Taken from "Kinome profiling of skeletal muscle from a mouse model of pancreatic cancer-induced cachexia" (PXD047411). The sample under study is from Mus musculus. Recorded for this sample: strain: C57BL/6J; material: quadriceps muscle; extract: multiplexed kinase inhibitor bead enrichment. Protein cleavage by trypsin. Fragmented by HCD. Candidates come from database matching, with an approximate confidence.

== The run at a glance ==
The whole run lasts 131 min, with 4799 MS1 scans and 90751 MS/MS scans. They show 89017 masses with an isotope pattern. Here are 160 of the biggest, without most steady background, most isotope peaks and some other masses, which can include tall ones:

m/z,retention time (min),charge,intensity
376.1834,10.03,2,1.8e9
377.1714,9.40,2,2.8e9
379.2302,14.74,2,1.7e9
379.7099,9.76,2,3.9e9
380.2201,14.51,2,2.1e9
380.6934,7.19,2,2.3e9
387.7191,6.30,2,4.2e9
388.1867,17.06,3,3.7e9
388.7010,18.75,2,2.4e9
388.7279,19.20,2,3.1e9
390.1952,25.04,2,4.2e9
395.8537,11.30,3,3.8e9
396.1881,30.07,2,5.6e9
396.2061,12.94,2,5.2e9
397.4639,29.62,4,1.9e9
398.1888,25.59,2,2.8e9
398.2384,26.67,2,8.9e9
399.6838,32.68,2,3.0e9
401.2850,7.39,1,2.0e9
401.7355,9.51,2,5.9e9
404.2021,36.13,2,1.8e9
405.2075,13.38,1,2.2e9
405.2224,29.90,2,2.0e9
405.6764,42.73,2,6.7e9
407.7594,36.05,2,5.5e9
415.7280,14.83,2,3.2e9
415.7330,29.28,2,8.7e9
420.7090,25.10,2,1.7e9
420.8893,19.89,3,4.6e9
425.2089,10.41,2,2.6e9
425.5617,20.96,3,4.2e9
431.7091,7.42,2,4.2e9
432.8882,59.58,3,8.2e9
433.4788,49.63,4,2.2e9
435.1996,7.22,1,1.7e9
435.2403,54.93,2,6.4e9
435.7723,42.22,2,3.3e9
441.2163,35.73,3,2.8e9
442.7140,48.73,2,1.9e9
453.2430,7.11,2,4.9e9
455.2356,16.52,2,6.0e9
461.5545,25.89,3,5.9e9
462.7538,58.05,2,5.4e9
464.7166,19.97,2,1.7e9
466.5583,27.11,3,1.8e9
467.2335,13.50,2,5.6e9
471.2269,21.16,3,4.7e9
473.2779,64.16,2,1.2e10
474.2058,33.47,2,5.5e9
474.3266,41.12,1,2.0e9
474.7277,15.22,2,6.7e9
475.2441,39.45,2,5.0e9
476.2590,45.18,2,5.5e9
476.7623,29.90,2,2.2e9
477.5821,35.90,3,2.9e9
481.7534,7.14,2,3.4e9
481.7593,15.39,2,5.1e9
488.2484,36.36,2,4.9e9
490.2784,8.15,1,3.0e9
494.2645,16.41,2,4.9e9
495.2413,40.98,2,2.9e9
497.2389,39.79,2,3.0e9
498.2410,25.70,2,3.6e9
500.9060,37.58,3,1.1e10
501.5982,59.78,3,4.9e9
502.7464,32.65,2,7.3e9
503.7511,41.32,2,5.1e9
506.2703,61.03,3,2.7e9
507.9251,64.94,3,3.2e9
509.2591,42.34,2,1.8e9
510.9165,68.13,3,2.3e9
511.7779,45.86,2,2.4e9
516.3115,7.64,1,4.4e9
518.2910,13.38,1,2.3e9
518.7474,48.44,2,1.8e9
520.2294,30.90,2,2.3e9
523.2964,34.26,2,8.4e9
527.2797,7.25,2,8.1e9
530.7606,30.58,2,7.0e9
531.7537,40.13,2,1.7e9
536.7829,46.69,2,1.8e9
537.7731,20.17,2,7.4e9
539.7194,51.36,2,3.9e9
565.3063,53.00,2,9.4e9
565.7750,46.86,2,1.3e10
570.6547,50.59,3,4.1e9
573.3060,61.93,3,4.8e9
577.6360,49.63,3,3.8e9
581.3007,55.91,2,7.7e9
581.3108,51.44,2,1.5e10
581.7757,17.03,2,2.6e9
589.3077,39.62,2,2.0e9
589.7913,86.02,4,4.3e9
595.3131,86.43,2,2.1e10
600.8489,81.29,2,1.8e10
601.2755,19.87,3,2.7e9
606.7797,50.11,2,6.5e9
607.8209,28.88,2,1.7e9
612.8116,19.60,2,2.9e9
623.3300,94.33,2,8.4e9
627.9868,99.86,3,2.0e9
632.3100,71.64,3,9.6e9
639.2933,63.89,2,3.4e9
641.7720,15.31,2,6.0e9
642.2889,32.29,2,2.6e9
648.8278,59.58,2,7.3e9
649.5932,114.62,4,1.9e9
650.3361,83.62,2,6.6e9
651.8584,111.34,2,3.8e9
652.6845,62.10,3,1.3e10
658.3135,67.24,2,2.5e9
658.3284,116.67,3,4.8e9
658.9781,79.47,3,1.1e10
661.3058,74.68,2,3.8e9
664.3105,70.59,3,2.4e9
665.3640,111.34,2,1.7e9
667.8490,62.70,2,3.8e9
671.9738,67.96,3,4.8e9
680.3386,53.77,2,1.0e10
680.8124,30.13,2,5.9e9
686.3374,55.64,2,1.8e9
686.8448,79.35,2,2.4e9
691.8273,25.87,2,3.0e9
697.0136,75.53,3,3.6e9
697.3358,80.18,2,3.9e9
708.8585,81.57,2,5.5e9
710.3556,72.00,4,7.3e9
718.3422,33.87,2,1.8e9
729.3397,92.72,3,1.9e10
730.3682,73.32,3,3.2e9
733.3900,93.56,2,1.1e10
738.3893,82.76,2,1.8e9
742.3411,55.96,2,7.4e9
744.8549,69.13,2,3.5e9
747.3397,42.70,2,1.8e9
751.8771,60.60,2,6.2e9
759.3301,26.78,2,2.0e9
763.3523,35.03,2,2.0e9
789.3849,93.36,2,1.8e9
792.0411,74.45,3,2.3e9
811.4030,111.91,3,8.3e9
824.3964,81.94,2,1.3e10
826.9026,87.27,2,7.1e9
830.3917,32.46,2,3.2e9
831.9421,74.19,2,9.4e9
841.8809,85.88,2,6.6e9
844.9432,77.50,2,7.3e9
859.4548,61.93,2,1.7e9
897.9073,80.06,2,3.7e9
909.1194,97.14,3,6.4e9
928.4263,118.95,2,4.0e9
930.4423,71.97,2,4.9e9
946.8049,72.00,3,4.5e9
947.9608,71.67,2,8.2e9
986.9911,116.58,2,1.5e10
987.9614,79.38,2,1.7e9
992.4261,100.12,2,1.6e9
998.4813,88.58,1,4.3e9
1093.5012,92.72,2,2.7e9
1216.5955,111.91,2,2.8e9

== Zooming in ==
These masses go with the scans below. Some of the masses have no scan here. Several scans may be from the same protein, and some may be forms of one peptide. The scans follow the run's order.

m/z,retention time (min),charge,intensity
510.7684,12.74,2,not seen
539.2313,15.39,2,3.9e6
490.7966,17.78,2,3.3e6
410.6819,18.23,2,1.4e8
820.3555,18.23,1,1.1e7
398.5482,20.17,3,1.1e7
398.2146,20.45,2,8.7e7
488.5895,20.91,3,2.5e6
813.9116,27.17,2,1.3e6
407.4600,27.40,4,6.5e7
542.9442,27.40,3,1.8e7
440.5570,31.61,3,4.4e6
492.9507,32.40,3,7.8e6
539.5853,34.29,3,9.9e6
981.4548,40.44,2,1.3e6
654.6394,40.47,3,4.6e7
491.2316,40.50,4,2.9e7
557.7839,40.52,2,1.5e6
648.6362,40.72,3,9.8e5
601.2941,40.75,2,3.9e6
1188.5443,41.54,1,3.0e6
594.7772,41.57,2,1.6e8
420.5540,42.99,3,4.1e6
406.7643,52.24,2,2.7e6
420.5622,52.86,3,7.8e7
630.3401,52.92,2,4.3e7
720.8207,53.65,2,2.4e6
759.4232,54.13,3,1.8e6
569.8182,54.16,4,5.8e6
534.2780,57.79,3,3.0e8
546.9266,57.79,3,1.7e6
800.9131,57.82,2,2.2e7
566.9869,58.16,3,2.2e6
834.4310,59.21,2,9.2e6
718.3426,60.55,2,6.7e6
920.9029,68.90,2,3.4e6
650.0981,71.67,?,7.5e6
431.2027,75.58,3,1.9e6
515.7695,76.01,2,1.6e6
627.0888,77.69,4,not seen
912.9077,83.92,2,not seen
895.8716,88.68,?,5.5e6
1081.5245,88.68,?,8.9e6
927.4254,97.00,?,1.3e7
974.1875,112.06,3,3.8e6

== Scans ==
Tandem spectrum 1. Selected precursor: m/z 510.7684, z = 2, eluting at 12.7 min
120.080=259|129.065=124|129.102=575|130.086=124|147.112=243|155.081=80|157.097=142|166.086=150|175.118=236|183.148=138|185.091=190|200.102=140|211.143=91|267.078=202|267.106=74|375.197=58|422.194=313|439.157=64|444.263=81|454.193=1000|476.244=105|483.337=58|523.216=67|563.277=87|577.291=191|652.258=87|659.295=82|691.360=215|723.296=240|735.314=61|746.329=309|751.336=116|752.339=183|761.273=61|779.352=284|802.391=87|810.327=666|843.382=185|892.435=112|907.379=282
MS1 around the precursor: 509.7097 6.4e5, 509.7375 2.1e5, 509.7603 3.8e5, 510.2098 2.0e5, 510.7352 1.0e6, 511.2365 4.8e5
Rank 1: KITDVSSDR
ID confidence: high, 90%
Close rivals: none in contention
Protein: Titin (Ttn, A2ASS6)
Fragment ions:
779.352: y7
175.118: y1
892.435: y8
563.277: y5

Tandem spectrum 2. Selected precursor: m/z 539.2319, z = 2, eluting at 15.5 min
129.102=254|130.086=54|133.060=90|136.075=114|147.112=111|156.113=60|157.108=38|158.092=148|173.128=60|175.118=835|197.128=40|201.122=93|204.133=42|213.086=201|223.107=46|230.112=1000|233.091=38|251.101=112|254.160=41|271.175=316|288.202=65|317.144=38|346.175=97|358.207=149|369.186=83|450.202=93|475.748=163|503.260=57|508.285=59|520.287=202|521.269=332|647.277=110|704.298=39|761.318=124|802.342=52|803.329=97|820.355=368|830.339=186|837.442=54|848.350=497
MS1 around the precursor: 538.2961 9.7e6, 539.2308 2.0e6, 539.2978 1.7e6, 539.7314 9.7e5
Rank 1: RPDYDGGSPN
ID confidence: very high, 99%
Close rivals: none in contention
Protein: Titin (Ttn, A2ASS6)
Fragment ions:
230.112: y2
848.350: b8
820.355: a8
213.086: y2-17
830.339: b8-18
761.318: b7
136.075: imm. Y
647.277: b5
133.060: y1
369.186: b3
254.160: b2
704.298: b6
317.144: y3

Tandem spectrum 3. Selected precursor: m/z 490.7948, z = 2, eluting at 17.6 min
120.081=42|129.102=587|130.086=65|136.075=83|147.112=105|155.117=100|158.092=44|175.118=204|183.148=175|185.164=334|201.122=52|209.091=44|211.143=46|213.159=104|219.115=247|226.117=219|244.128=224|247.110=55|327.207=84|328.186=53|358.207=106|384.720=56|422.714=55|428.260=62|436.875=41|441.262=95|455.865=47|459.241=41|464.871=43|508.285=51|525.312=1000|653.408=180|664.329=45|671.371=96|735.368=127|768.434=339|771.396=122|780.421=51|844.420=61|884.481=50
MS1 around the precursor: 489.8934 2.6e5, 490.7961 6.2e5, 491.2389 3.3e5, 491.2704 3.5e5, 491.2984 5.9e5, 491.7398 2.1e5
Rank 1: VLDKPGPVR
ID confidence: very high, 99%
Close rivals: none in contention
Protein: Titin (Ttn, A2ASS6)
Fragment ions:
525.312: y5
768.434: y7
185.164: a2
244.128: int DK
175.118: y1
653.408: y6
213.159: b2
441.262: y8(2+)
327.207: y6(2+)
428.260: y4
384.720: y7(2+)
328.186: b3
508.285: y5-17
158.092: y1-17

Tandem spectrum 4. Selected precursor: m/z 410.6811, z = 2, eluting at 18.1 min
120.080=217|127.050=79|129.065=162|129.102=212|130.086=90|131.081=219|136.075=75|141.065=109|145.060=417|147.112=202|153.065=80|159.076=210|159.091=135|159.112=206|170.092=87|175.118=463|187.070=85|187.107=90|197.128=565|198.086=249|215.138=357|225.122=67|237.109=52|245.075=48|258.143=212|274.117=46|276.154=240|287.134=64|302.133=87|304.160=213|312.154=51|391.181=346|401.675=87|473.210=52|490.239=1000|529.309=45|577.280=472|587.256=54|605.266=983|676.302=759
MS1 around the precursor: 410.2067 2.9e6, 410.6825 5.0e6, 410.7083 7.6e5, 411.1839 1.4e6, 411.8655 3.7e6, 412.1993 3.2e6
Rank 1: GSADWER
ID confidence: very high, 99%
Close rivals: none in contention
Protein: Titin (Ttn, A2ASS6)
Fragment ions:
490.239: y3
605.266: y4
676.302: y5
175.118: y1
145.060: b2
198.086: b3-18
131.081: int SA-28
304.160: y2
159.076: int SA
159.091: imm. W
141.065: int SA-18
401.675: precursor-18(2+)
187.070: int AD
127.050: b2-18
287.134: y2-17
587.256: y4-18
473.210: y3-17

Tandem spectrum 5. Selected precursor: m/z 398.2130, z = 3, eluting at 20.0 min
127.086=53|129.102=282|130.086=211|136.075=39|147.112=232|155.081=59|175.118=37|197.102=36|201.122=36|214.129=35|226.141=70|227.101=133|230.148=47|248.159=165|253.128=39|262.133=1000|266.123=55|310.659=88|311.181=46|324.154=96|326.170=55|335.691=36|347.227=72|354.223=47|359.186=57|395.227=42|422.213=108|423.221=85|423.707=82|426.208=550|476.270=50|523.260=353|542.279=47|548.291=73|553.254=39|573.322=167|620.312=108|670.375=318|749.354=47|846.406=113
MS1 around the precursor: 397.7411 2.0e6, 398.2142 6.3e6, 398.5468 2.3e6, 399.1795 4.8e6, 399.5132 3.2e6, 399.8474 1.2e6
Rank 1: PGRPDPPEVTK
ID confidence: very high, 99%
Close rivals: none in contention
Protein: Titin (Ttn, A2ASS6)
Fragment ions:
262.133: b5(2+)
426.208: int GRPD
523.260: b5
670.375: y6
129.102: y1-18
147.112: y1
130.086: y1-17
573.322: y5
248.159: y2
227.101: int PE
846.406: b8
620.312: b6
324.154: int PPE
310.659: b6(2+)
423.221: int PPEV
423.707: b8(2+)
548.291: y10(2+)
347.227: y3
155.081: b2
359.186: b7(2+)
326.170: int PEV
127.086: a2
476.270: y4
230.148: y2-18
311.181: b3
253.128: b5-18(2+)
201.122: int VT
335.691: y6(2+)
214.129: int GR

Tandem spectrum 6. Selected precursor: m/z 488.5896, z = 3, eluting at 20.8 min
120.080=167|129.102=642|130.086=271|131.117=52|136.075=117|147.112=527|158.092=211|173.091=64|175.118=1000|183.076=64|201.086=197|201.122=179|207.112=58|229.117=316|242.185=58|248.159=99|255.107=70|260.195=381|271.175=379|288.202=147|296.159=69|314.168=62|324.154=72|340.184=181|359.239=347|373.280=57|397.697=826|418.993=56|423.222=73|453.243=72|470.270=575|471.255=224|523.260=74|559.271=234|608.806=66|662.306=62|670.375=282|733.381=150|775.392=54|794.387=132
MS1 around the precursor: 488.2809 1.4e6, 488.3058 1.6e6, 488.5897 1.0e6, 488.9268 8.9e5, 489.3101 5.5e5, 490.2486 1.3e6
Against scan 5, the neutral mass is about 271.13 Da heavier. Shared peaks include that scan's y1, y2 and y6. Shifted by that mass, divided by the ion's charge: that scan's b5 to 794.387 (b7 here), b5(2+) to 397.697 (b7(2+) here), b8(2+) to 559.271 (b10(2+) here).
Rank 1: DRPGRPDPPEVTK
ID confidence: high, 90%
Close rivals: none in contention
Protein: Titin (Ttn, A2ASS6)
Fragment ions:
397.697: b7(2+)
129.102: y1-18
147.112: y1
670.375: y6
130.086: y1-17
559.271: b10(2+)
340.184: b6(2+)
794.387: b7
248.159: y2
523.260: int PGRPD
423.222: int PPEV
324.154: int PPE
255.107: b2-17
608.806: b11(2+)

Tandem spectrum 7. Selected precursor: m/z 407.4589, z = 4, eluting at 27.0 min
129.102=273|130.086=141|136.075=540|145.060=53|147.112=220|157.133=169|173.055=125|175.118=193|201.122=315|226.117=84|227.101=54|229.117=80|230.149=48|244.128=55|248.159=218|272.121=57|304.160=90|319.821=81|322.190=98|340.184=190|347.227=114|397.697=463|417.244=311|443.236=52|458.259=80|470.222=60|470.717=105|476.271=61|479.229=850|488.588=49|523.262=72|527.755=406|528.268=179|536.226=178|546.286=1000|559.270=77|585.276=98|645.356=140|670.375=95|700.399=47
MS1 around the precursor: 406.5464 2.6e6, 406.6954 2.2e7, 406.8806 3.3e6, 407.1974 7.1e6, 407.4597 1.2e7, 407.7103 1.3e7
Compared with scan 6, the neutral mass is about 163.06 Da heavier. Shared peaks include scan 6's y1, y2 and y6. Moved by the same mass, divided by the ion's charge: that scan's b7(2+) to 479.229 (b8(2+) here).
Rank 1: YDRPGRPDPPEVTK
ID confidence: very high, 99%
Close rivals: none in contention
Protein: Titin (Ttn, A2ASS6)
Fragment ions:
479.229: b8(2+)
136.075: imm. Y
527.755: b9(2+)
201.122: int VT
129.102: y1-18
147.112: y1
248.159: y2
130.086: y1-17
347.227: y3
470.717: b8-17(2+)
670.375: y6
319.821: b8(3+)
458.259: y4-18
229.117: int EV
523.262: int PGRPD
476.271: y4
470.222: b8-18(2+)
227.101: int PE
488.588: y13(3+)
230.149: y2-18

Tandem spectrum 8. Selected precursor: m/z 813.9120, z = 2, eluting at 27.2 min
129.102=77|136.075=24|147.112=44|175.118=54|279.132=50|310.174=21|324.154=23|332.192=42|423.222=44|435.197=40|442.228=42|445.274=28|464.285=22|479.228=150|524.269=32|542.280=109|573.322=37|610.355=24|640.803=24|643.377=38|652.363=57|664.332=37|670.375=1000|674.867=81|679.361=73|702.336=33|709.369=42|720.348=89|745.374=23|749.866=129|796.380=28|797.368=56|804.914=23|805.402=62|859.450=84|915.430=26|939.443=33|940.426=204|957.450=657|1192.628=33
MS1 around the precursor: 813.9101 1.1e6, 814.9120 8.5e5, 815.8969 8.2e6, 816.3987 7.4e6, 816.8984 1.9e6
Same neutral mass as scan 7, in a different charge state and at about the same time. Recurring here: scan 7's b8(2+), y1 and y6.
Rank 1: YDRPGRPDPPEVTK
ID confidence: very high, 99%
Close rivals: none in contention
Protein: Titin (Ttn, A2ASS6)
Fragment ions:
670.375: y6
957.450: b8
940.426: b8-17
479.228: b8(2+)
674.867: y12(2+)
129.102: y1-18
805.402: precursor-17(2+)
652.363: y6-18
423.222: int PPEV
147.112: y1
435.197: b3
573.322: y5
1192.628: y11
939.443: b8-18
524.269: int PPEVT
136.075: imm. Y
640.803: b11(2+)
804.914: precursor-18(2+)
324.154: int PPE
745.374: b6

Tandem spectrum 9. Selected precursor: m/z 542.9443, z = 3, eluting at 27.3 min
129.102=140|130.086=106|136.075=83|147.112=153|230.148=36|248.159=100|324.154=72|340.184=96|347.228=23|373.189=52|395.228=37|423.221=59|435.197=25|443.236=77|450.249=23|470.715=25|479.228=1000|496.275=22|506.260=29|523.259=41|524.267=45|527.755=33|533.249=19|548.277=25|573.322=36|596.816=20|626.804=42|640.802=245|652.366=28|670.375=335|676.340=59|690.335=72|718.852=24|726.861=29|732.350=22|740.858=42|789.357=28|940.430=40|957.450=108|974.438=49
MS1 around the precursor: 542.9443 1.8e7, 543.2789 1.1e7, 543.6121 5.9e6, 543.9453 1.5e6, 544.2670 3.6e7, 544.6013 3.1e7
Same neutral mass as scan 8, at another charge and at about the same time. Recurring here: scan 8's b3, b8, b8(2+), b11(2+), y1, y5 and y6.
Rank 1: YDRPGRPDPPEVTK
ID confidence: very high, 99%
Close rivals: none in contention
Protein: Titin (Ttn, A2ASS6)
Fragment ions:
479.228: b8(2+)
670.375: y6
640.802: b11(2+)
147.112: y1
129.102: y1-18
957.450: b8
130.086: y1-17
248.159: y2
136.075: imm. Y
690.335: b12(2+)
324.154: int PPE
423.221: int PPEV
373.189: b6(2+)
524.267: int PPEVT
740.858: b13(2+)
523.259: int PGRPD
940.430: b8-17
230.148: y2-18
573.322: y5
527.755: b9(2+)
652.366: y6-18
470.715: b8-17(2+)
435.197: b3
450.249: y12(3+)
347.228: y3
732.350: b13-17(2+)
596.816: y11(2+)

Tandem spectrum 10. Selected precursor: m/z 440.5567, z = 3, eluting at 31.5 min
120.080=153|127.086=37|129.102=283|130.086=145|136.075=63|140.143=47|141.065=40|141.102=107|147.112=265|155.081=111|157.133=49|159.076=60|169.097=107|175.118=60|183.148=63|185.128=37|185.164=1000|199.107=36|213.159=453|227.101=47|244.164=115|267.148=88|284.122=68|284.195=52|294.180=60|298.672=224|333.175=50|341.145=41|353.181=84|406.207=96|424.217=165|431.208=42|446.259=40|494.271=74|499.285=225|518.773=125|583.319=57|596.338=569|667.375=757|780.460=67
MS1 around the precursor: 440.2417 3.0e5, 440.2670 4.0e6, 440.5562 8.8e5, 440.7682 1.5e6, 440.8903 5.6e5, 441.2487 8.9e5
Rank 1: PGEPENLHIADK
ID confidence: high, 90%
Close rivals: none in contention
Protein: Titin (Ttn, A2ASS6)
Fragment ions:
129.102: y1-18
147.112: y1
130.086: y1-17
518.773: y9(2+)
155.081: b2
284.122: b3
583.319: y5
333.175: y3
446.259: y4
127.086: a2

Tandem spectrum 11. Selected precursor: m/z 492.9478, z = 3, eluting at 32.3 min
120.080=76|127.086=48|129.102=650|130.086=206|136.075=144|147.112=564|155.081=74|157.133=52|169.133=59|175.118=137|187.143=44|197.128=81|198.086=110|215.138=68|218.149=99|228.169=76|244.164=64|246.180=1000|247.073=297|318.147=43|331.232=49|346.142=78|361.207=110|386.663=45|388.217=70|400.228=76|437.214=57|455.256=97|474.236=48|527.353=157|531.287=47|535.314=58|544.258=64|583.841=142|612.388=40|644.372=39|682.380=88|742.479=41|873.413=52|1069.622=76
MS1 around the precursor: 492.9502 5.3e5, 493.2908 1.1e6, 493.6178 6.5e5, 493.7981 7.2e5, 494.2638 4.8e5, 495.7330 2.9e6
Rank 1: IGT[Dehydrated]GPPTESKPVIAK
ID confidence: high, 85%
Close rivals: none of these, very low, 15%
Protein: Titin (Ttn, A2ASS6)
Fragment ions:
129.102: y1-18
147.112: y1
130.086: y1-17
527.353: y5
583.841: y11(2+)
198.086: int GT[Dehydrated]G
218.149: y2
455.256: y14(3+)
682.380: y14(2+)
1069.622: y10
535.314: y10(2+)
331.232: y3
742.479: y7

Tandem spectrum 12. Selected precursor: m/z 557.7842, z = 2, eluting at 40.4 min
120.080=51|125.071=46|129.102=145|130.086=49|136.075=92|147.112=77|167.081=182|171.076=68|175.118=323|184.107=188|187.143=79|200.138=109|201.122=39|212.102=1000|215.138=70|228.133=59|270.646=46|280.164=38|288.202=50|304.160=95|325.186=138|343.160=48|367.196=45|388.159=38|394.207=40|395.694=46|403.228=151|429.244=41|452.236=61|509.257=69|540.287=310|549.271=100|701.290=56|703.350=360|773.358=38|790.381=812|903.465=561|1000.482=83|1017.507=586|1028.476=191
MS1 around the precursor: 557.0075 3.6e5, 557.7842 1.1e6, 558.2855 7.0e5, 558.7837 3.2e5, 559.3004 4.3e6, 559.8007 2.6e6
Rank 1: PNLSYHVER
ID confidence: very high, 99%
Close rivals: none in contention
Protein: Titin (Ttn, A2ASS6)
Fragment ions:
212.102: b2
790.381: y6
1017.507: y8
903.465: y7
703.350: y5
175.118: y1
540.287: y4
184.107: a2
403.228: y3
325.186: b3
200.138: int NL-28
549.271: precursor-17(2+)
304.160: y2
136.075: imm. Y
1000.482: y8-17
509.257: y8(2+)
452.236: y7(2+)
228.133: int NL
395.694: y6(2+)
270.646: y4(2+)
394.207: b4-18
201.122: int LS
388.159: int SYH
773.358: y6-17

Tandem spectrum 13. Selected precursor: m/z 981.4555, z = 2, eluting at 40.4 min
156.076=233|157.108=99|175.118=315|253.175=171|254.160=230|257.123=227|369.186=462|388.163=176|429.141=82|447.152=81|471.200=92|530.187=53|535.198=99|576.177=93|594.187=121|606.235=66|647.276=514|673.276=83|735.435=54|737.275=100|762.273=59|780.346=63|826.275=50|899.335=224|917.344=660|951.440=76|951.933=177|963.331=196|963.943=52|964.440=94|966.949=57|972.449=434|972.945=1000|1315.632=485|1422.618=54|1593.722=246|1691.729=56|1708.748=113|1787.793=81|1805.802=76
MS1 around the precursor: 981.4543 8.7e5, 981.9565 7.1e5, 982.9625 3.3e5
Against scan 2, this peptide measures about 884.45 Da heavier. Recurring here: scan 2's b2, b3 and b5.
Rank 1: RPDYDGGSPNLSYHVER
ID confidence: high, 90%
Close rivals: none in contention
Protein: Titin (Ttn, A2ASS6)
Fragment ions:
972.945: precursor-17(2+)
647.276: b5
1315.632: y12
369.186: b3
972.449: precursor-18(2+)
175.118: y1
1593.722: y14
254.160: b2
388.163: int SYH
1708.748: y15
157.108: y1-18
1787.793: b16
1805.802: y16
780.346: b14(2+)
1691.729: y15-17
1422.618: b13

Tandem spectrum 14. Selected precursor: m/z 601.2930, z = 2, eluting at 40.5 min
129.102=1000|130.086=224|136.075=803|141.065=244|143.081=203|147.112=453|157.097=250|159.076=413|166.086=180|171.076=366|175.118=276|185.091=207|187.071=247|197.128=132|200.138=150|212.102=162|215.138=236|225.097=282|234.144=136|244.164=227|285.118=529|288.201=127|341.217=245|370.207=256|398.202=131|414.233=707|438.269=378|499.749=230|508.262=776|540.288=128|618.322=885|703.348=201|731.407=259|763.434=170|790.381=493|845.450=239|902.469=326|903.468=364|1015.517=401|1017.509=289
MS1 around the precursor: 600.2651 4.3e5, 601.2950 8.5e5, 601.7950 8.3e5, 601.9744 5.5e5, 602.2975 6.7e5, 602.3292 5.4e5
Relative to scan 12, this peptide measures about 87.02 Da heavier. Shared peaks include scan 12's y1, y4, y5, y6, y7 and y8.
Rank 1: SPNLSYHVER
ID confidence: high, 90%
Close rivals: none in contention
Protein: Titin (Ttn, A2ASS6)
Fragment ions:
136.075: imm. Y
790.381: y6
903.468: y7
1017.509: y8
175.118: y1
157.097: a2
185.091: b2
703.348: y5
540.288: y4

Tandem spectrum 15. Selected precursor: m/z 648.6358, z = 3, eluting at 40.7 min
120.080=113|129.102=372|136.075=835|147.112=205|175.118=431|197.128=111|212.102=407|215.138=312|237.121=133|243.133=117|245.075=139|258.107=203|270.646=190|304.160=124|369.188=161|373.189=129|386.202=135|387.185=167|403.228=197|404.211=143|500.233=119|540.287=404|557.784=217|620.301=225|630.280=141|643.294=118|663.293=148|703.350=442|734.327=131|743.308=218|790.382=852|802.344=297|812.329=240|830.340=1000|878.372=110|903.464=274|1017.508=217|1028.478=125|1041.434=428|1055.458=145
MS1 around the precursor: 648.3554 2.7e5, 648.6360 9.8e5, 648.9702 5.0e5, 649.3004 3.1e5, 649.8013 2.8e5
Relative to scan 14, the neutral mass is about 742.31 Da heavier. The two peak together, so the shorter may have broken off the longer in the ion source. Shared peaks include that scan's y1, y4, y5, y6, y7 and y8.
Rank 1: RPDYD[Dehydrated]GGSPNLSYHVER
ID confidence: moderate, 75%
Close rivals: RPD[Dehydrated]YDGGSPNLSYHVER, very low, 5%; none of these, very low, 20%
Protein: Titin (Ttn, A2ASS6)
Fragment ions, taking the likeliest candidate:
830.340: b8
790.382: y6
136.075: imm. Y
703.350: y5
175.118: y1
1041.434: b10
212.102: int PN
540.287: y4
802.344: a8
903.464: y7
812.329: b8-18
743.308: b7
1017.508: y8
557.784: y9(2+)
403.228: y3
270.646: y4(2+)
387.185: y6-17(2+)
369.188: b3
386.202: y3-17
304.160: y2

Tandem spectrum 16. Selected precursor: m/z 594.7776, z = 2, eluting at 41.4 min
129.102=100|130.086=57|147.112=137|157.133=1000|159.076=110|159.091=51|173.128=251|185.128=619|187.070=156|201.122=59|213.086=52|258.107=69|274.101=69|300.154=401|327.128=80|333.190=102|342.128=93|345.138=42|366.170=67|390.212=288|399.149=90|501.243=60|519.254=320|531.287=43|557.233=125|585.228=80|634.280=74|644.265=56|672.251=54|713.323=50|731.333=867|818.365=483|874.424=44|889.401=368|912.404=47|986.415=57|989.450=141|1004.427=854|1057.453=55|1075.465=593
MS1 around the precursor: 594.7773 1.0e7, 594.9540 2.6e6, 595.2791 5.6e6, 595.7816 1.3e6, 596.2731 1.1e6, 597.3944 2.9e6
Rank 1: IADASPDEGWK
ID confidence: very high, 99%
Close rivals: none in contention
Protein: Titin (Ttn, A2ASS6)
Fragment ions:
157.133: a2
731.333: y6
1004.427: y9
185.128: b2
1075.465: y10
818.365: y7
300.154: b3
889.401: y8
519.254: y4
390.212: y3
187.070: int AD
147.112: y1
159.076: int AS
333.190: y2
129.102: y1-18
342.128: int PDE
399.149: int PDEG
585.228: int PDEGW
634.280: y5
274.101: int DAS
258.107: int ADA
366.170: y6(2+)
501.243: y4-18
130.086: y1-17
986.415: y9-18
1057.453: y10-18
213.086: int PD
159.091: imm. W
713.323: y6-18
345.138: int ADAS

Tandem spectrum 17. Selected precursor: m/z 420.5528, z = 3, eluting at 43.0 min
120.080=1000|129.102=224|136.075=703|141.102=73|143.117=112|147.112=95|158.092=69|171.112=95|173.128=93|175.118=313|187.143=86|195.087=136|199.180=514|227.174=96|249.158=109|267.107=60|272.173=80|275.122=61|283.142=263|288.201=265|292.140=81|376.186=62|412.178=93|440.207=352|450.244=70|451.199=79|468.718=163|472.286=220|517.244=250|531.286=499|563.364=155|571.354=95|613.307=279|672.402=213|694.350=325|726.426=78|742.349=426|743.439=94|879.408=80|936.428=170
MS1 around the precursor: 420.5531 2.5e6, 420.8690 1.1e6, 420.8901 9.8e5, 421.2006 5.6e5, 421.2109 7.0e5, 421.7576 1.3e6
Rank 1: LLPGHEYQFR
ID confidence: very high, 99%
Close rivals: none in contention
Protein: Titin (Ttn, A2ASS6)
Fragment ions:
120.080: imm. F
136.075: imm. Y
199.180: a2
742.349: y5
440.207: y6(2+)
175.118: y1
613.307: y4
517.244: y8(2+)
936.428: y7
468.718: y7(2+)
195.087: int GH
227.174: b2
292.140: int PGH
879.408: y6
450.244: y3
158.092: y1-17
267.107: int HE

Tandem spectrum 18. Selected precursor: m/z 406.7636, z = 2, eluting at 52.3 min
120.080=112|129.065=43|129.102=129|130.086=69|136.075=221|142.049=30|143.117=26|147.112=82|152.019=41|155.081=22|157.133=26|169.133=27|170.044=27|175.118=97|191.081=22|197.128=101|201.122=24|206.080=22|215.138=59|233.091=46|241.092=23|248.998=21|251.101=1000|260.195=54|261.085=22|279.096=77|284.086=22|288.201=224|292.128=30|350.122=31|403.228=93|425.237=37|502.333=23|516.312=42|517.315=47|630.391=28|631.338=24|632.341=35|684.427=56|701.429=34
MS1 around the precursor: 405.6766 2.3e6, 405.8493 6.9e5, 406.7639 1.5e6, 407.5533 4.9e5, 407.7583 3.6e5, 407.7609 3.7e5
Rank 1: KPVLDLK
ID confidence: low, 45%
Close rivals: none of these, low, 55%
Protein: Titin (Ttn, A2ASS6), if the peptide is right
Fragment ions:
129.102: y1-18
147.112: y1
130.086: y1-17
684.427: y6
260.195: y2

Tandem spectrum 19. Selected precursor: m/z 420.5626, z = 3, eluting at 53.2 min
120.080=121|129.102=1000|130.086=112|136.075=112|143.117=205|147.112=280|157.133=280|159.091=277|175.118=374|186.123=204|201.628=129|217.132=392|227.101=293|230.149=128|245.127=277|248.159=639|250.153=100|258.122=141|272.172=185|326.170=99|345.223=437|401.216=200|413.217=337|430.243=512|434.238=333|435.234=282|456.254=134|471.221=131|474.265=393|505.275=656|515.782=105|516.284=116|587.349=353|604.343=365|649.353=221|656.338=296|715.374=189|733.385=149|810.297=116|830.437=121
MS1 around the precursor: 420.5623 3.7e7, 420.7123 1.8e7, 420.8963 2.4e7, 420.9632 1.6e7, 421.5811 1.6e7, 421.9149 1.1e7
Rank 1: GKPFPEVAWTK
ID confidence: very high, 99%
Close rivals: none in contention
Protein: Titin (Ttn, A2ASS6)
Fragment ions:
129.102: y1-18
505.275: y4
248.159: y2
430.243: b4
217.132: int PF-28
604.343: y5
413.217: b4-17
434.238: y3
656.338: b6
227.101: int PE
147.112: y1
159.091: imm. W
245.127: int PF
186.123: b2
715.374: y6-18
733.385: y6
258.122: int AW
471.221: int PFPE
230.149: y2-18
830.437: y7
120.080: imm. F
130.086: y1-17
326.170: int PEV

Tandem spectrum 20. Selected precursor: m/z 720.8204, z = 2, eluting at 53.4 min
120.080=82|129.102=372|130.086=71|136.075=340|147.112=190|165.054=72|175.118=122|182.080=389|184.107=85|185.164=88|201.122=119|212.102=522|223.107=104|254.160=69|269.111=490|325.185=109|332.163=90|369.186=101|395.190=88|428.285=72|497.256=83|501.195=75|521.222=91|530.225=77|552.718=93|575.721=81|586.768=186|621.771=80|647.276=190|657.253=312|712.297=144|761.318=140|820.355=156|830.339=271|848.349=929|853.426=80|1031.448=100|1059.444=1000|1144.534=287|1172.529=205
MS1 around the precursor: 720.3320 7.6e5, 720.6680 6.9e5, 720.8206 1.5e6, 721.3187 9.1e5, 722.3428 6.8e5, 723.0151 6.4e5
Relative to scan 2, the neutral mass is about 363.18 Da heavier. The peaks in common include scan 2's b2, b3, b5, b7 and b8.
Rank 1: RPDYDGGSPNLSY
ID confidence: very high, 99%
Close rivals: none in contention
Protein: Titin (Ttn, A2ASS6)
Fragment ions:
1059.444: b10
848.349: b8
212.102: int PN
269.111: y2
182.080: y1
136.075: imm. Y
1144.534: a11
830.339: b8-18
1172.529: b11
647.276: b5
586.768: b11(2+)
820.355: a8
761.318: b7
201.122: int LS
325.185: int PNL
369.186: b3
1031.448: a10
521.222: b10-18(2+)
184.107: int PN-28
621.771: b12-17(2+)
530.225: b10(2+)
254.160: b2

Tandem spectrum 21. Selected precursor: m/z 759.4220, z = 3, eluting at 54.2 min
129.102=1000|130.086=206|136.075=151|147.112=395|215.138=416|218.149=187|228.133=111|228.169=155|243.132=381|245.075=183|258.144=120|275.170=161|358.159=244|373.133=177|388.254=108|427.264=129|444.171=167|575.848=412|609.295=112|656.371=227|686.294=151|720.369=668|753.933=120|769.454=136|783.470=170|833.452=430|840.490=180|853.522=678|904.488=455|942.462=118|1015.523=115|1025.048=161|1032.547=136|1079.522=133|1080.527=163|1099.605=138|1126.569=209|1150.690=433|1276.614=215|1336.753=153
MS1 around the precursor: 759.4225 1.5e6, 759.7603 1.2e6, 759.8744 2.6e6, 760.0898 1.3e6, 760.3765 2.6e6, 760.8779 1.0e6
Rank 1: VKAENEVGIGEPSLPSRPVVAK
ID confidence: high, 90%
Close rivals: none in contention
Protein: Titin (Ttn, A2ASS6)
Fragment ions:
129.102: y1-18
853.522: y8
1150.690: y11
575.848: y11(2+)
147.112: y1
1126.569: b11
130.086: y1-17
218.149: y2
373.133: int ENE
444.171: int AENE
1025.048: y20(2+)
228.169: b2
1336.753: y13
427.264: y8(2+)
753.933: y15(2+)
228.133: int GIG
Likely also present: IEDEQALGM[Oxidation]QLQK (2+, m/z 759.87): b2 243.132, y2 275.170, b3 358.159, y3 388.254, b6 686.294, y6 720.369, y7 833.452, y8 904.488, y9 1032.547, y11 1276.614

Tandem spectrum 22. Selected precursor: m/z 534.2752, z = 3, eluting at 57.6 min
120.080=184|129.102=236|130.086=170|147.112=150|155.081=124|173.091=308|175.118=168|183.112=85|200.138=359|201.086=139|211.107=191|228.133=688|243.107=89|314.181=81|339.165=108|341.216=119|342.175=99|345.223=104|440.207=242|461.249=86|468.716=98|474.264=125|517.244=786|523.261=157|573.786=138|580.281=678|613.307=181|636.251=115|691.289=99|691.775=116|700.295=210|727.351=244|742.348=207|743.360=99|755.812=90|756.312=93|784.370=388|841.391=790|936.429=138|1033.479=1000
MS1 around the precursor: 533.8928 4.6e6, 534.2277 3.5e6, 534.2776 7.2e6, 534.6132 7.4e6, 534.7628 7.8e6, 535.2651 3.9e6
Against scan 17, the neutral mass is about 341.17 Da heavier. The peaks in common include scan 17's y1, y4, y5, y6(2+), y7, y7(2+) and y8(2+).
Rank 1: VQNLLPGHEYQFR
ID confidence: very high, 99%
Close rivals: none in contention
Protein: Titin (Ttn, A2ASS6)
Fragment ions:
1033.479: y8
517.244: y8(2+)
228.133: b2
200.138: a2
440.207: y6(2+)
742.348: y5
211.107: b2-17
120.080: imm. F
613.307: y4
175.118: y1
573.786: y9(2+)
936.429: y7
155.081: int PG
341.216: int NLL
342.175: b3
468.716: y7(2+)
243.107: int QN
314.181: a3

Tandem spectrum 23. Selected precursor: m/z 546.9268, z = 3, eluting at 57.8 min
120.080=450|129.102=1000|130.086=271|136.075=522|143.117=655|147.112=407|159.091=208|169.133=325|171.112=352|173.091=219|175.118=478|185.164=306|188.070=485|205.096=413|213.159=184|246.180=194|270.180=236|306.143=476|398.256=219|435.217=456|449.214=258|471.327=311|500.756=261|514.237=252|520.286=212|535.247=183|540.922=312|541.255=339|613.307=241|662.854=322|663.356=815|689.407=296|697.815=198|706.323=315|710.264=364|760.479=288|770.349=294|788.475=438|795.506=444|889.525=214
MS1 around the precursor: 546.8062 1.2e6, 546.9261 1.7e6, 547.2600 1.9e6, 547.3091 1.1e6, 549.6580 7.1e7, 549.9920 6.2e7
Rank 1: VQNLLPGHEYQFR with a calcium ion in place of two protons (+37.947 Da) (unlocalised)
ID confidence: low, 40%
Close rivals: none of these, low, 60%
Protein: Titin (Ttn, A2ASS6), if the peptide is right
Fragment ions:
136.075: imm. Y
175.118: y1
120.080: imm. F
541.255: precursor-17(3+)
706.323: y11(2+)
540.922: precursor-18(3+)
770.349: y12(2+)
613.307: y4
697.815: y11-17(2+)

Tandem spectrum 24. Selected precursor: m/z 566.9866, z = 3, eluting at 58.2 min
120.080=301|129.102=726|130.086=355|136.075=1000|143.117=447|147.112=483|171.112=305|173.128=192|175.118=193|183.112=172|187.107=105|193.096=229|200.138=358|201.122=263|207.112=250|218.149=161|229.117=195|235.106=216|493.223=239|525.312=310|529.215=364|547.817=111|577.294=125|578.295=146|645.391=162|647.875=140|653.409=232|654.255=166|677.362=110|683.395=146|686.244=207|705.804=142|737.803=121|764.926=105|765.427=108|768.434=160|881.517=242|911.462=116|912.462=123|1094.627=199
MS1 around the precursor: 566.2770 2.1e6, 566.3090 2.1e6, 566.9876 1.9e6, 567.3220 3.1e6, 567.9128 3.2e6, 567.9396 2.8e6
Against scan 3, this peptide measures about 718.36 Da heavier. Shared peaks include that scan's y1, y5, y6 and y7.
Rank 1: VAYATVNVLDKPGPVR
ID confidence: very high, 99%
Close rivals: none in contention
Protein: Titin (Ttn, A2ASS6)
Fragment ions:
136.075: imm. Y
143.117: a2
525.312: y5
171.112: b2
881.517: y8
653.409: y6
1094.627: y10
175.118: y1
768.434: y7
683.395: y13(2+)
647.875: y12(2+)
547.817: y10(2+)
765.427: y14(2+) isotope
764.926: y14(2+)

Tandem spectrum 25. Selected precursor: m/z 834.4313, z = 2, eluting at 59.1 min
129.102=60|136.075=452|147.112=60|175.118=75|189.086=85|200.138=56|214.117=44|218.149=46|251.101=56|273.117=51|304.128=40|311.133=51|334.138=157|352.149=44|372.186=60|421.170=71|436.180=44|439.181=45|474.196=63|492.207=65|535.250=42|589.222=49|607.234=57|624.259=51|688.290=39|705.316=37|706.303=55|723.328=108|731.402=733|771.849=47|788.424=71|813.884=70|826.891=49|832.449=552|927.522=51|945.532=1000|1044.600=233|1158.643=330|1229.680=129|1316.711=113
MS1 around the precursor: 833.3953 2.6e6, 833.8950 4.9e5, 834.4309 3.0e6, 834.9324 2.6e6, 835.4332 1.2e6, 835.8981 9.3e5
Rank 1: STYSANVLTPSATVTR
ID confidence: very high, 99%
Close rivals: none in contention
Protein: Titin (Ttn, A2ASS6)
Fragment ions:
945.532: y9
731.402: y7
832.449: y8
136.075: imm. Y
1158.643: y11
1044.600: y10
334.138: b3-18
1229.680: y12
1316.711: y13
723.328: b7
189.086: b2
175.118: y1
421.170: b4-18
492.207: b5-18
372.186: int SANV
607.234: b6-17
251.101: int YS
706.303: b7-17
927.522: y9-18
273.117: int SAN
624.259: b6
439.181: b4
214.117: int NV
352.149: b3
436.180: int YSAN
705.316: b7-18

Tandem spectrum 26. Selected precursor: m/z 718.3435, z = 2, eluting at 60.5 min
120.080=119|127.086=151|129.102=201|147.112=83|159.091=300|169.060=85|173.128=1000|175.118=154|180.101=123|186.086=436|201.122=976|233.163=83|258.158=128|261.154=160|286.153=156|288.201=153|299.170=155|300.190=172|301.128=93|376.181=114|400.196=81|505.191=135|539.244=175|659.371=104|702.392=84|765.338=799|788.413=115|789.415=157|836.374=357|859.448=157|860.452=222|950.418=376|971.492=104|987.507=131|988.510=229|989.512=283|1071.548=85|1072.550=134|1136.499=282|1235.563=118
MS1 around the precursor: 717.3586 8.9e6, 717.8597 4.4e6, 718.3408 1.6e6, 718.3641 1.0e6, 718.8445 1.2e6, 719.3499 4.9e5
Rank 1: TVVWNAPEYDGGK
ID confidence: very high, 99%
Close rivals: none in contention
Protein: Titin (Ttn, A2ASS6)
Fragment ions:
173.128: a2
201.122: b2
765.338: y7
186.086: int NA
950.418: y9
836.374: y8
159.091: imm. W
1136.499: y10
129.102: y1-18
539.244: y5
300.190: b3
261.154: y3
286.153: int VW
505.191: int PEYD
258.158: int VW-28
1235.563: y11
376.181: y4
301.128: int WN
147.112: y1
400.196: int VWN

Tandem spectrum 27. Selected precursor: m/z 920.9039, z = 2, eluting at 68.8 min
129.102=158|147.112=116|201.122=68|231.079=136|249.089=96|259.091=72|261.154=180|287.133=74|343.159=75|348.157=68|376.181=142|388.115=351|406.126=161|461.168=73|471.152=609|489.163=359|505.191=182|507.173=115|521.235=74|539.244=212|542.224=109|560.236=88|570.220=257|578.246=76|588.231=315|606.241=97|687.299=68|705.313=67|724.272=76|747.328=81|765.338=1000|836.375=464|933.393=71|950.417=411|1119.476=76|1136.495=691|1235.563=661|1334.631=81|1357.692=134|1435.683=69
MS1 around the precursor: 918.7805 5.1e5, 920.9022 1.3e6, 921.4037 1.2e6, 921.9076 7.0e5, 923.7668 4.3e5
Compared with scan 26, the neutral mass is about 405.12 Da heavier. Recurring here: that scan's y3, y4, y5, y7, y8, y9, y10 and y11. Moved by the same mass: that scan's b2 to 606.241 (b5 here), b3 to 705.313 (b6 here).
Rank 1: EEM[Oxidation]TVVWNAPEYDGGK
ID confidence: very high, 99%
Close rivals: none in contention
Protein: Titin (Ttn, A2ASS6)
Fragment ions:
765.338: y7
1136.495: y10
1235.563: y11
836.375: y8
950.417: y9
489.163: b4-18
388.115: b3-18
588.231: b5-18
539.244: y5
505.191: int PEYD
261.154: y3
406.126: b3
129.102: y1-18
376.181: y4
231.079: int M[Oxidation]T-18
147.112: y1
507.173: b4
606.241: b5
249.089: int M[Oxidation]T
560.236: y10-17(2+)
747.328: y7-18
1334.631: y12
1119.476: y10-17
578.246: a5
521.235: y5-18
259.091: b2
933.393: y9-17
1435.683: y13
201.122: int TV
348.157: int M[Oxidation]TV
687.299: b6-18
705.313: b6

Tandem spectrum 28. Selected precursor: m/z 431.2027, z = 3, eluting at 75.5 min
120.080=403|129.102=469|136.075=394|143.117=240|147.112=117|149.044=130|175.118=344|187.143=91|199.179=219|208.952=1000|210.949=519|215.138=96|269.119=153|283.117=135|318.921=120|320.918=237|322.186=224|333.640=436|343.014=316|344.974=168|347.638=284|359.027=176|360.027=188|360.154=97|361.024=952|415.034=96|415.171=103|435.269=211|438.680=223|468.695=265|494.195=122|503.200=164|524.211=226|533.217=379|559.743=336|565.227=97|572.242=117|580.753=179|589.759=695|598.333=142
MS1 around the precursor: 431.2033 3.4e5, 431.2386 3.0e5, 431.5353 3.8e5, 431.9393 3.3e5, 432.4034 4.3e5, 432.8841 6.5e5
Rank 1: LIEGNEYIFR with a calcium ion in place of two protons (+37.947 Da) (unlocalised)
ID confidence: low, 45%
Close rivals: LLEGNEYIFR with a calcium ion in place of two protons (+37.947 Da) (unlocalised), low, 45%
Protein: Titin (Ttn, A2ASS6)
Fragment ions, taking the likeliest candidate:
589.759: y9(2+)
120.080: imm. F
136.075: imm. Y
533.217: y8(2+)
175.118: y1
524.211: y8-18(2+)
322.186: y2
199.179: a2
435.269: y3
580.753: y9-18(2+)
598.333: y4
565.227: b5

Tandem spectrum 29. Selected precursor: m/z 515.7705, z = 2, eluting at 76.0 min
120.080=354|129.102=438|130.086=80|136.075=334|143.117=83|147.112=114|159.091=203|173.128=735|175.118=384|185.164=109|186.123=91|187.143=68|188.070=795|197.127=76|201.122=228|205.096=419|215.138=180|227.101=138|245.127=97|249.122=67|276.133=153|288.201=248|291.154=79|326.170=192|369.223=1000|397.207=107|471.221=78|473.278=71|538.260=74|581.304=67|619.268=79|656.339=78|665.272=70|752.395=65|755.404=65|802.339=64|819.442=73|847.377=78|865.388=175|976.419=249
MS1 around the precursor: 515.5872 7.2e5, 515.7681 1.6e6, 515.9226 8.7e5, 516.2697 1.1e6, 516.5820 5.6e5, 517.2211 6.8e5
Against scan 19, the neutral mass is about 229.14 Da lighter. Recurring here: that scan's b2 and b6. Moved by the same mass: scan 19's y3 to 205.096 (y1 here), y4 to 276.133 (y2 here).
Rank 1: GKPFPEVAW
ID confidence: moderate, 80%
Close rivals: none of these, very low, 20%
Protein: Titin (Ttn, A2ASS6), if the peptide is right
Fragment ions:
205.096: y1
120.080: imm. F
159.091: imm. W
276.133: y2
186.123: b2
656.339: b6
755.404: b7

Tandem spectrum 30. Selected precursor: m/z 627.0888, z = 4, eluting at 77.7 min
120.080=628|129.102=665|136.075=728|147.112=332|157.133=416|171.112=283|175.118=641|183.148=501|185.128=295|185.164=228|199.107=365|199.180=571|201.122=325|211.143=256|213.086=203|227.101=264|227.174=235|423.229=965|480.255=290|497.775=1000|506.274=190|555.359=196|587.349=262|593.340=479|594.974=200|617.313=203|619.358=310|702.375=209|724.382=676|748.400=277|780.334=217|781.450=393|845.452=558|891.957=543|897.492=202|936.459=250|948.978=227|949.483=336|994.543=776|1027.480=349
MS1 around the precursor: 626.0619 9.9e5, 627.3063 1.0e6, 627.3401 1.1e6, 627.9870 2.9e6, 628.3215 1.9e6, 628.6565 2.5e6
Rank 1: TPILAINPIDRPGEPENLHIAD[Dehydrated]K
ID confidence: very low, 20%
Close rivals: TPILAINPID[Dehydrated]RPGEPENLHIADK, very low, 10%; none of these, moderate, 70%
Protein: Titin (Ttn, A2ASS6), if the peptide is right
Fragment ions, taking the likeliest candidate:
129.102: y1-18
891.957: y16(2+)
199.107: b2
949.483: y17(2+) isotope
147.112: y1
171.112: a2
227.101: y2-17
948.978: y17(2+)
594.974: y16(3+)

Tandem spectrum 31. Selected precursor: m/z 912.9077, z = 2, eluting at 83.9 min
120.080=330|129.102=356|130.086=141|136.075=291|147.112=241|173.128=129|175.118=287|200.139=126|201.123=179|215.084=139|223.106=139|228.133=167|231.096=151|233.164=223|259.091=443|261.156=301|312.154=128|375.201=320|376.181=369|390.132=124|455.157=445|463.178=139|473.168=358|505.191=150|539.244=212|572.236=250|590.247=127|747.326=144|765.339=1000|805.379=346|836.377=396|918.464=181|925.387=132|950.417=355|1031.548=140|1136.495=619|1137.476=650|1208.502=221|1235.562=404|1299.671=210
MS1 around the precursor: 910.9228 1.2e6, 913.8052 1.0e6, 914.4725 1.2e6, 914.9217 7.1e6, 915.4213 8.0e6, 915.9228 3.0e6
Against scan 27, this peptide measures about 15.99 Da lighter. The peaks in common include scan 27's y3, y4, y5, y7, y8, y9, y10 and y11. Shifted by that mass: scan 27's b3 to 390.132, b5 to 590.247.
Rank 1: EEMTVVWNAPEYDGGK
ID confidence: very high, 99%
Close rivals: none in contention
Protein: Titin (Ttn, A2ASS6)
Fragment ions:
765.339: y7
1136.495: y10
259.091: b2
1235.562: y11
836.377: y8
376.181: y4
473.168: b4-18
129.102: y1-18
950.417: y9
261.156: y3
136.075: imm. Y
572.236: b5-18
147.112: y1
539.244: y5
201.123: int TV
231.096: a2
505.191: int PEYD
747.326: y7-18
130.086: y1-17
173.128: int TV-28
590.247: b5
390.132: b3

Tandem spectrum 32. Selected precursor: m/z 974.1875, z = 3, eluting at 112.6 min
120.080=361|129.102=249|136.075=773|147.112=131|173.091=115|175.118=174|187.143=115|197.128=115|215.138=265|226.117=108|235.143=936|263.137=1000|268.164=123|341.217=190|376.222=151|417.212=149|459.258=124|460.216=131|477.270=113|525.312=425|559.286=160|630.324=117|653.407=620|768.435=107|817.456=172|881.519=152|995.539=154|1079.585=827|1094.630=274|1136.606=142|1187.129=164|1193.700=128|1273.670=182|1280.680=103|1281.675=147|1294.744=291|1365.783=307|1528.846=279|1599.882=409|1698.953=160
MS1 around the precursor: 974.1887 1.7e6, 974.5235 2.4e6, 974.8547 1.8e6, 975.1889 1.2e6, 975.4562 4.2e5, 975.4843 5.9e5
Relative to scan 24, the neutral mass is about 1221.60 Da heavier. Recurring here: scan 24's y1, y5, y6, y7, y8 and y10.
Rank 1: YVITATNPAGSFVAYATVNVLDKPGPVR
ID confidence: very high, 99%
Close rivals: none in contention
Protein: Titin (Ttn, A2ASS6)
Fragment ions:
263.137: b2
235.143: a2
1079.585: y21(2+)
136.075: imm. Y
653.407: y6
525.312: y5
1599.882: y15
120.080: imm. F
1365.783: y13
1294.744: y12
1528.846: y14
1094.630: y10
215.138: int IT
175.118: y1
1187.129: y23(2+)
559.286: int PAGSFV
1698.953: y16
995.539: y19(2+)
881.519: y8
376.222: b3
1136.606: y22(2+)
460.216: int PAGSF
1193.700: y11
459.258: b4-18
187.143: int IT-28
197.128: int PV
173.091: int TA
477.270: b4
226.117: int PAG
768.435: y7

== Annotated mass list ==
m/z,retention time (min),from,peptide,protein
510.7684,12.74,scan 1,KITDVSSDR,Ttn
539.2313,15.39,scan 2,RPDYDGGSPN,Ttn
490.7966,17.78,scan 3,VLDKPGPVR,Ttn
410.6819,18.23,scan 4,GSADWER,Ttn
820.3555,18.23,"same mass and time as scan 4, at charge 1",GSADWER,Ttn
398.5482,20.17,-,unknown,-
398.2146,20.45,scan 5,PGRPDPPEVTK,Ttn
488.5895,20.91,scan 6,DRPGRPDPPEVTK,Ttn
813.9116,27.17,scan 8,YDRPGRPDPPEVTK,Ttn
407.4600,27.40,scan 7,YDRPGRPDPPEVTK,Ttn
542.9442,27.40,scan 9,YDRPGRPDPPEVTK,Ttn
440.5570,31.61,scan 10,PGEPENLHIADK,Ttn
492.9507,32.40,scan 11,IGT[Dehydrated]GPPTESKPVIAK,Ttn
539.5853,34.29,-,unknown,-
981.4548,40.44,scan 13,RPDYDGGSPNLSYHVER,Ttn
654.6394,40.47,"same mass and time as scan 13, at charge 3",RPDYDGGSPNLSYHVER,Ttn
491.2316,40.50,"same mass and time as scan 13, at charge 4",RPDYDGGSPNLSYHVER,Ttn
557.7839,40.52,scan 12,PNLSYHVER,Ttn
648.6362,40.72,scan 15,RPDYD[Dehydrated]GGSPNLSYHVER (site uncertain),Ttn
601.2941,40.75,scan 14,SPNLSYHVER,Ttn
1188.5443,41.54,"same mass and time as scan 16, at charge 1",IADASPDEGWK,Ttn
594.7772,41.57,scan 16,IADASPDEGWK,Ttn
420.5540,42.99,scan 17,LLPGHEYQFR,Ttn
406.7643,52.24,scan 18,KPVLDLK (only a guess),"Ttn, if the peptide is right"
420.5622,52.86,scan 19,GKPFPEVAWTK,Ttn
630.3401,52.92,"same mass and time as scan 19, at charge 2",GKPFPEVAWTK,Ttn
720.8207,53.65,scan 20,RPDYDGGSPNLSY,Ttn
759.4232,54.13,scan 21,VKAENEVGIGEPSLPSRPVVAK,Ttn
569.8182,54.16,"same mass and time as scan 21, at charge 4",VKAENEVGIGEPSLPSRPVVAK,Ttn
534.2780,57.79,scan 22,VQNLLPGHEYQFR,Ttn
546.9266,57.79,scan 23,VQNLLPGHEYQFR + a calcium ion in place of two protons (+37.947 Da) (site open) (only a guess),"Ttn, if the peptide is right"
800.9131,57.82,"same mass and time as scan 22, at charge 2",VQNLLPGHEYQFR,Ttn
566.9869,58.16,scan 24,VAYATVNVLDKPGPVR,Ttn
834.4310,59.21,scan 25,STYSANVLTPSATVTR,Ttn
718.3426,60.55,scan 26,TVVWNAPEYDGGK,Ttn
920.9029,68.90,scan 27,EEM[Oxidation]TVVWNAPEYDGGK,Ttn
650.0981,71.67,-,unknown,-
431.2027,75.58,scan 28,"LIEGNEYIFR, carrying a calcium ion in place of two protons (+37.947 Da) at an undetermined site (I or L uncertain)",Ttn
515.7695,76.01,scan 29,GKPFPEVAW (uncertain),"Ttn, if the peptide is right"
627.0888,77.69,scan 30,TPILAINPIDRPGEPENLHIAD[Dehydrated]K (only a guess),"Ttn, if the peptide is right"
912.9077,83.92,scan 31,EEMTVVWNAPEYDGGK,Ttn
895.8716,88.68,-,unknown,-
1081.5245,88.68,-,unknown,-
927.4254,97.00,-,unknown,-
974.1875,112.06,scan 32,YVITATNPAGSFVAYATVNVLDKPGPVR,Ttn

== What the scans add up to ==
- Scans 1, 2, 3, 4, 5, 6, 7, 8, 9, 10, 11, 12, 13, 14, 15, 16, 17, 19, 20, 21, 22, 24, 25, 26, 27, 28, 31 and 32: 24 peptides of Titin (Ttn, A2ASS6). These scans cover residues 19890-19901, 19912-19928, 19932-19938, 20016-20026, 20063-20090, 20093-20101, 20133-20158, 20165-20179, 20182-20195, 20199-20214, 20246-20280 and 20328-20338 of its 35213 residues. Scans 18, 23, 29 and 30 may belong here too.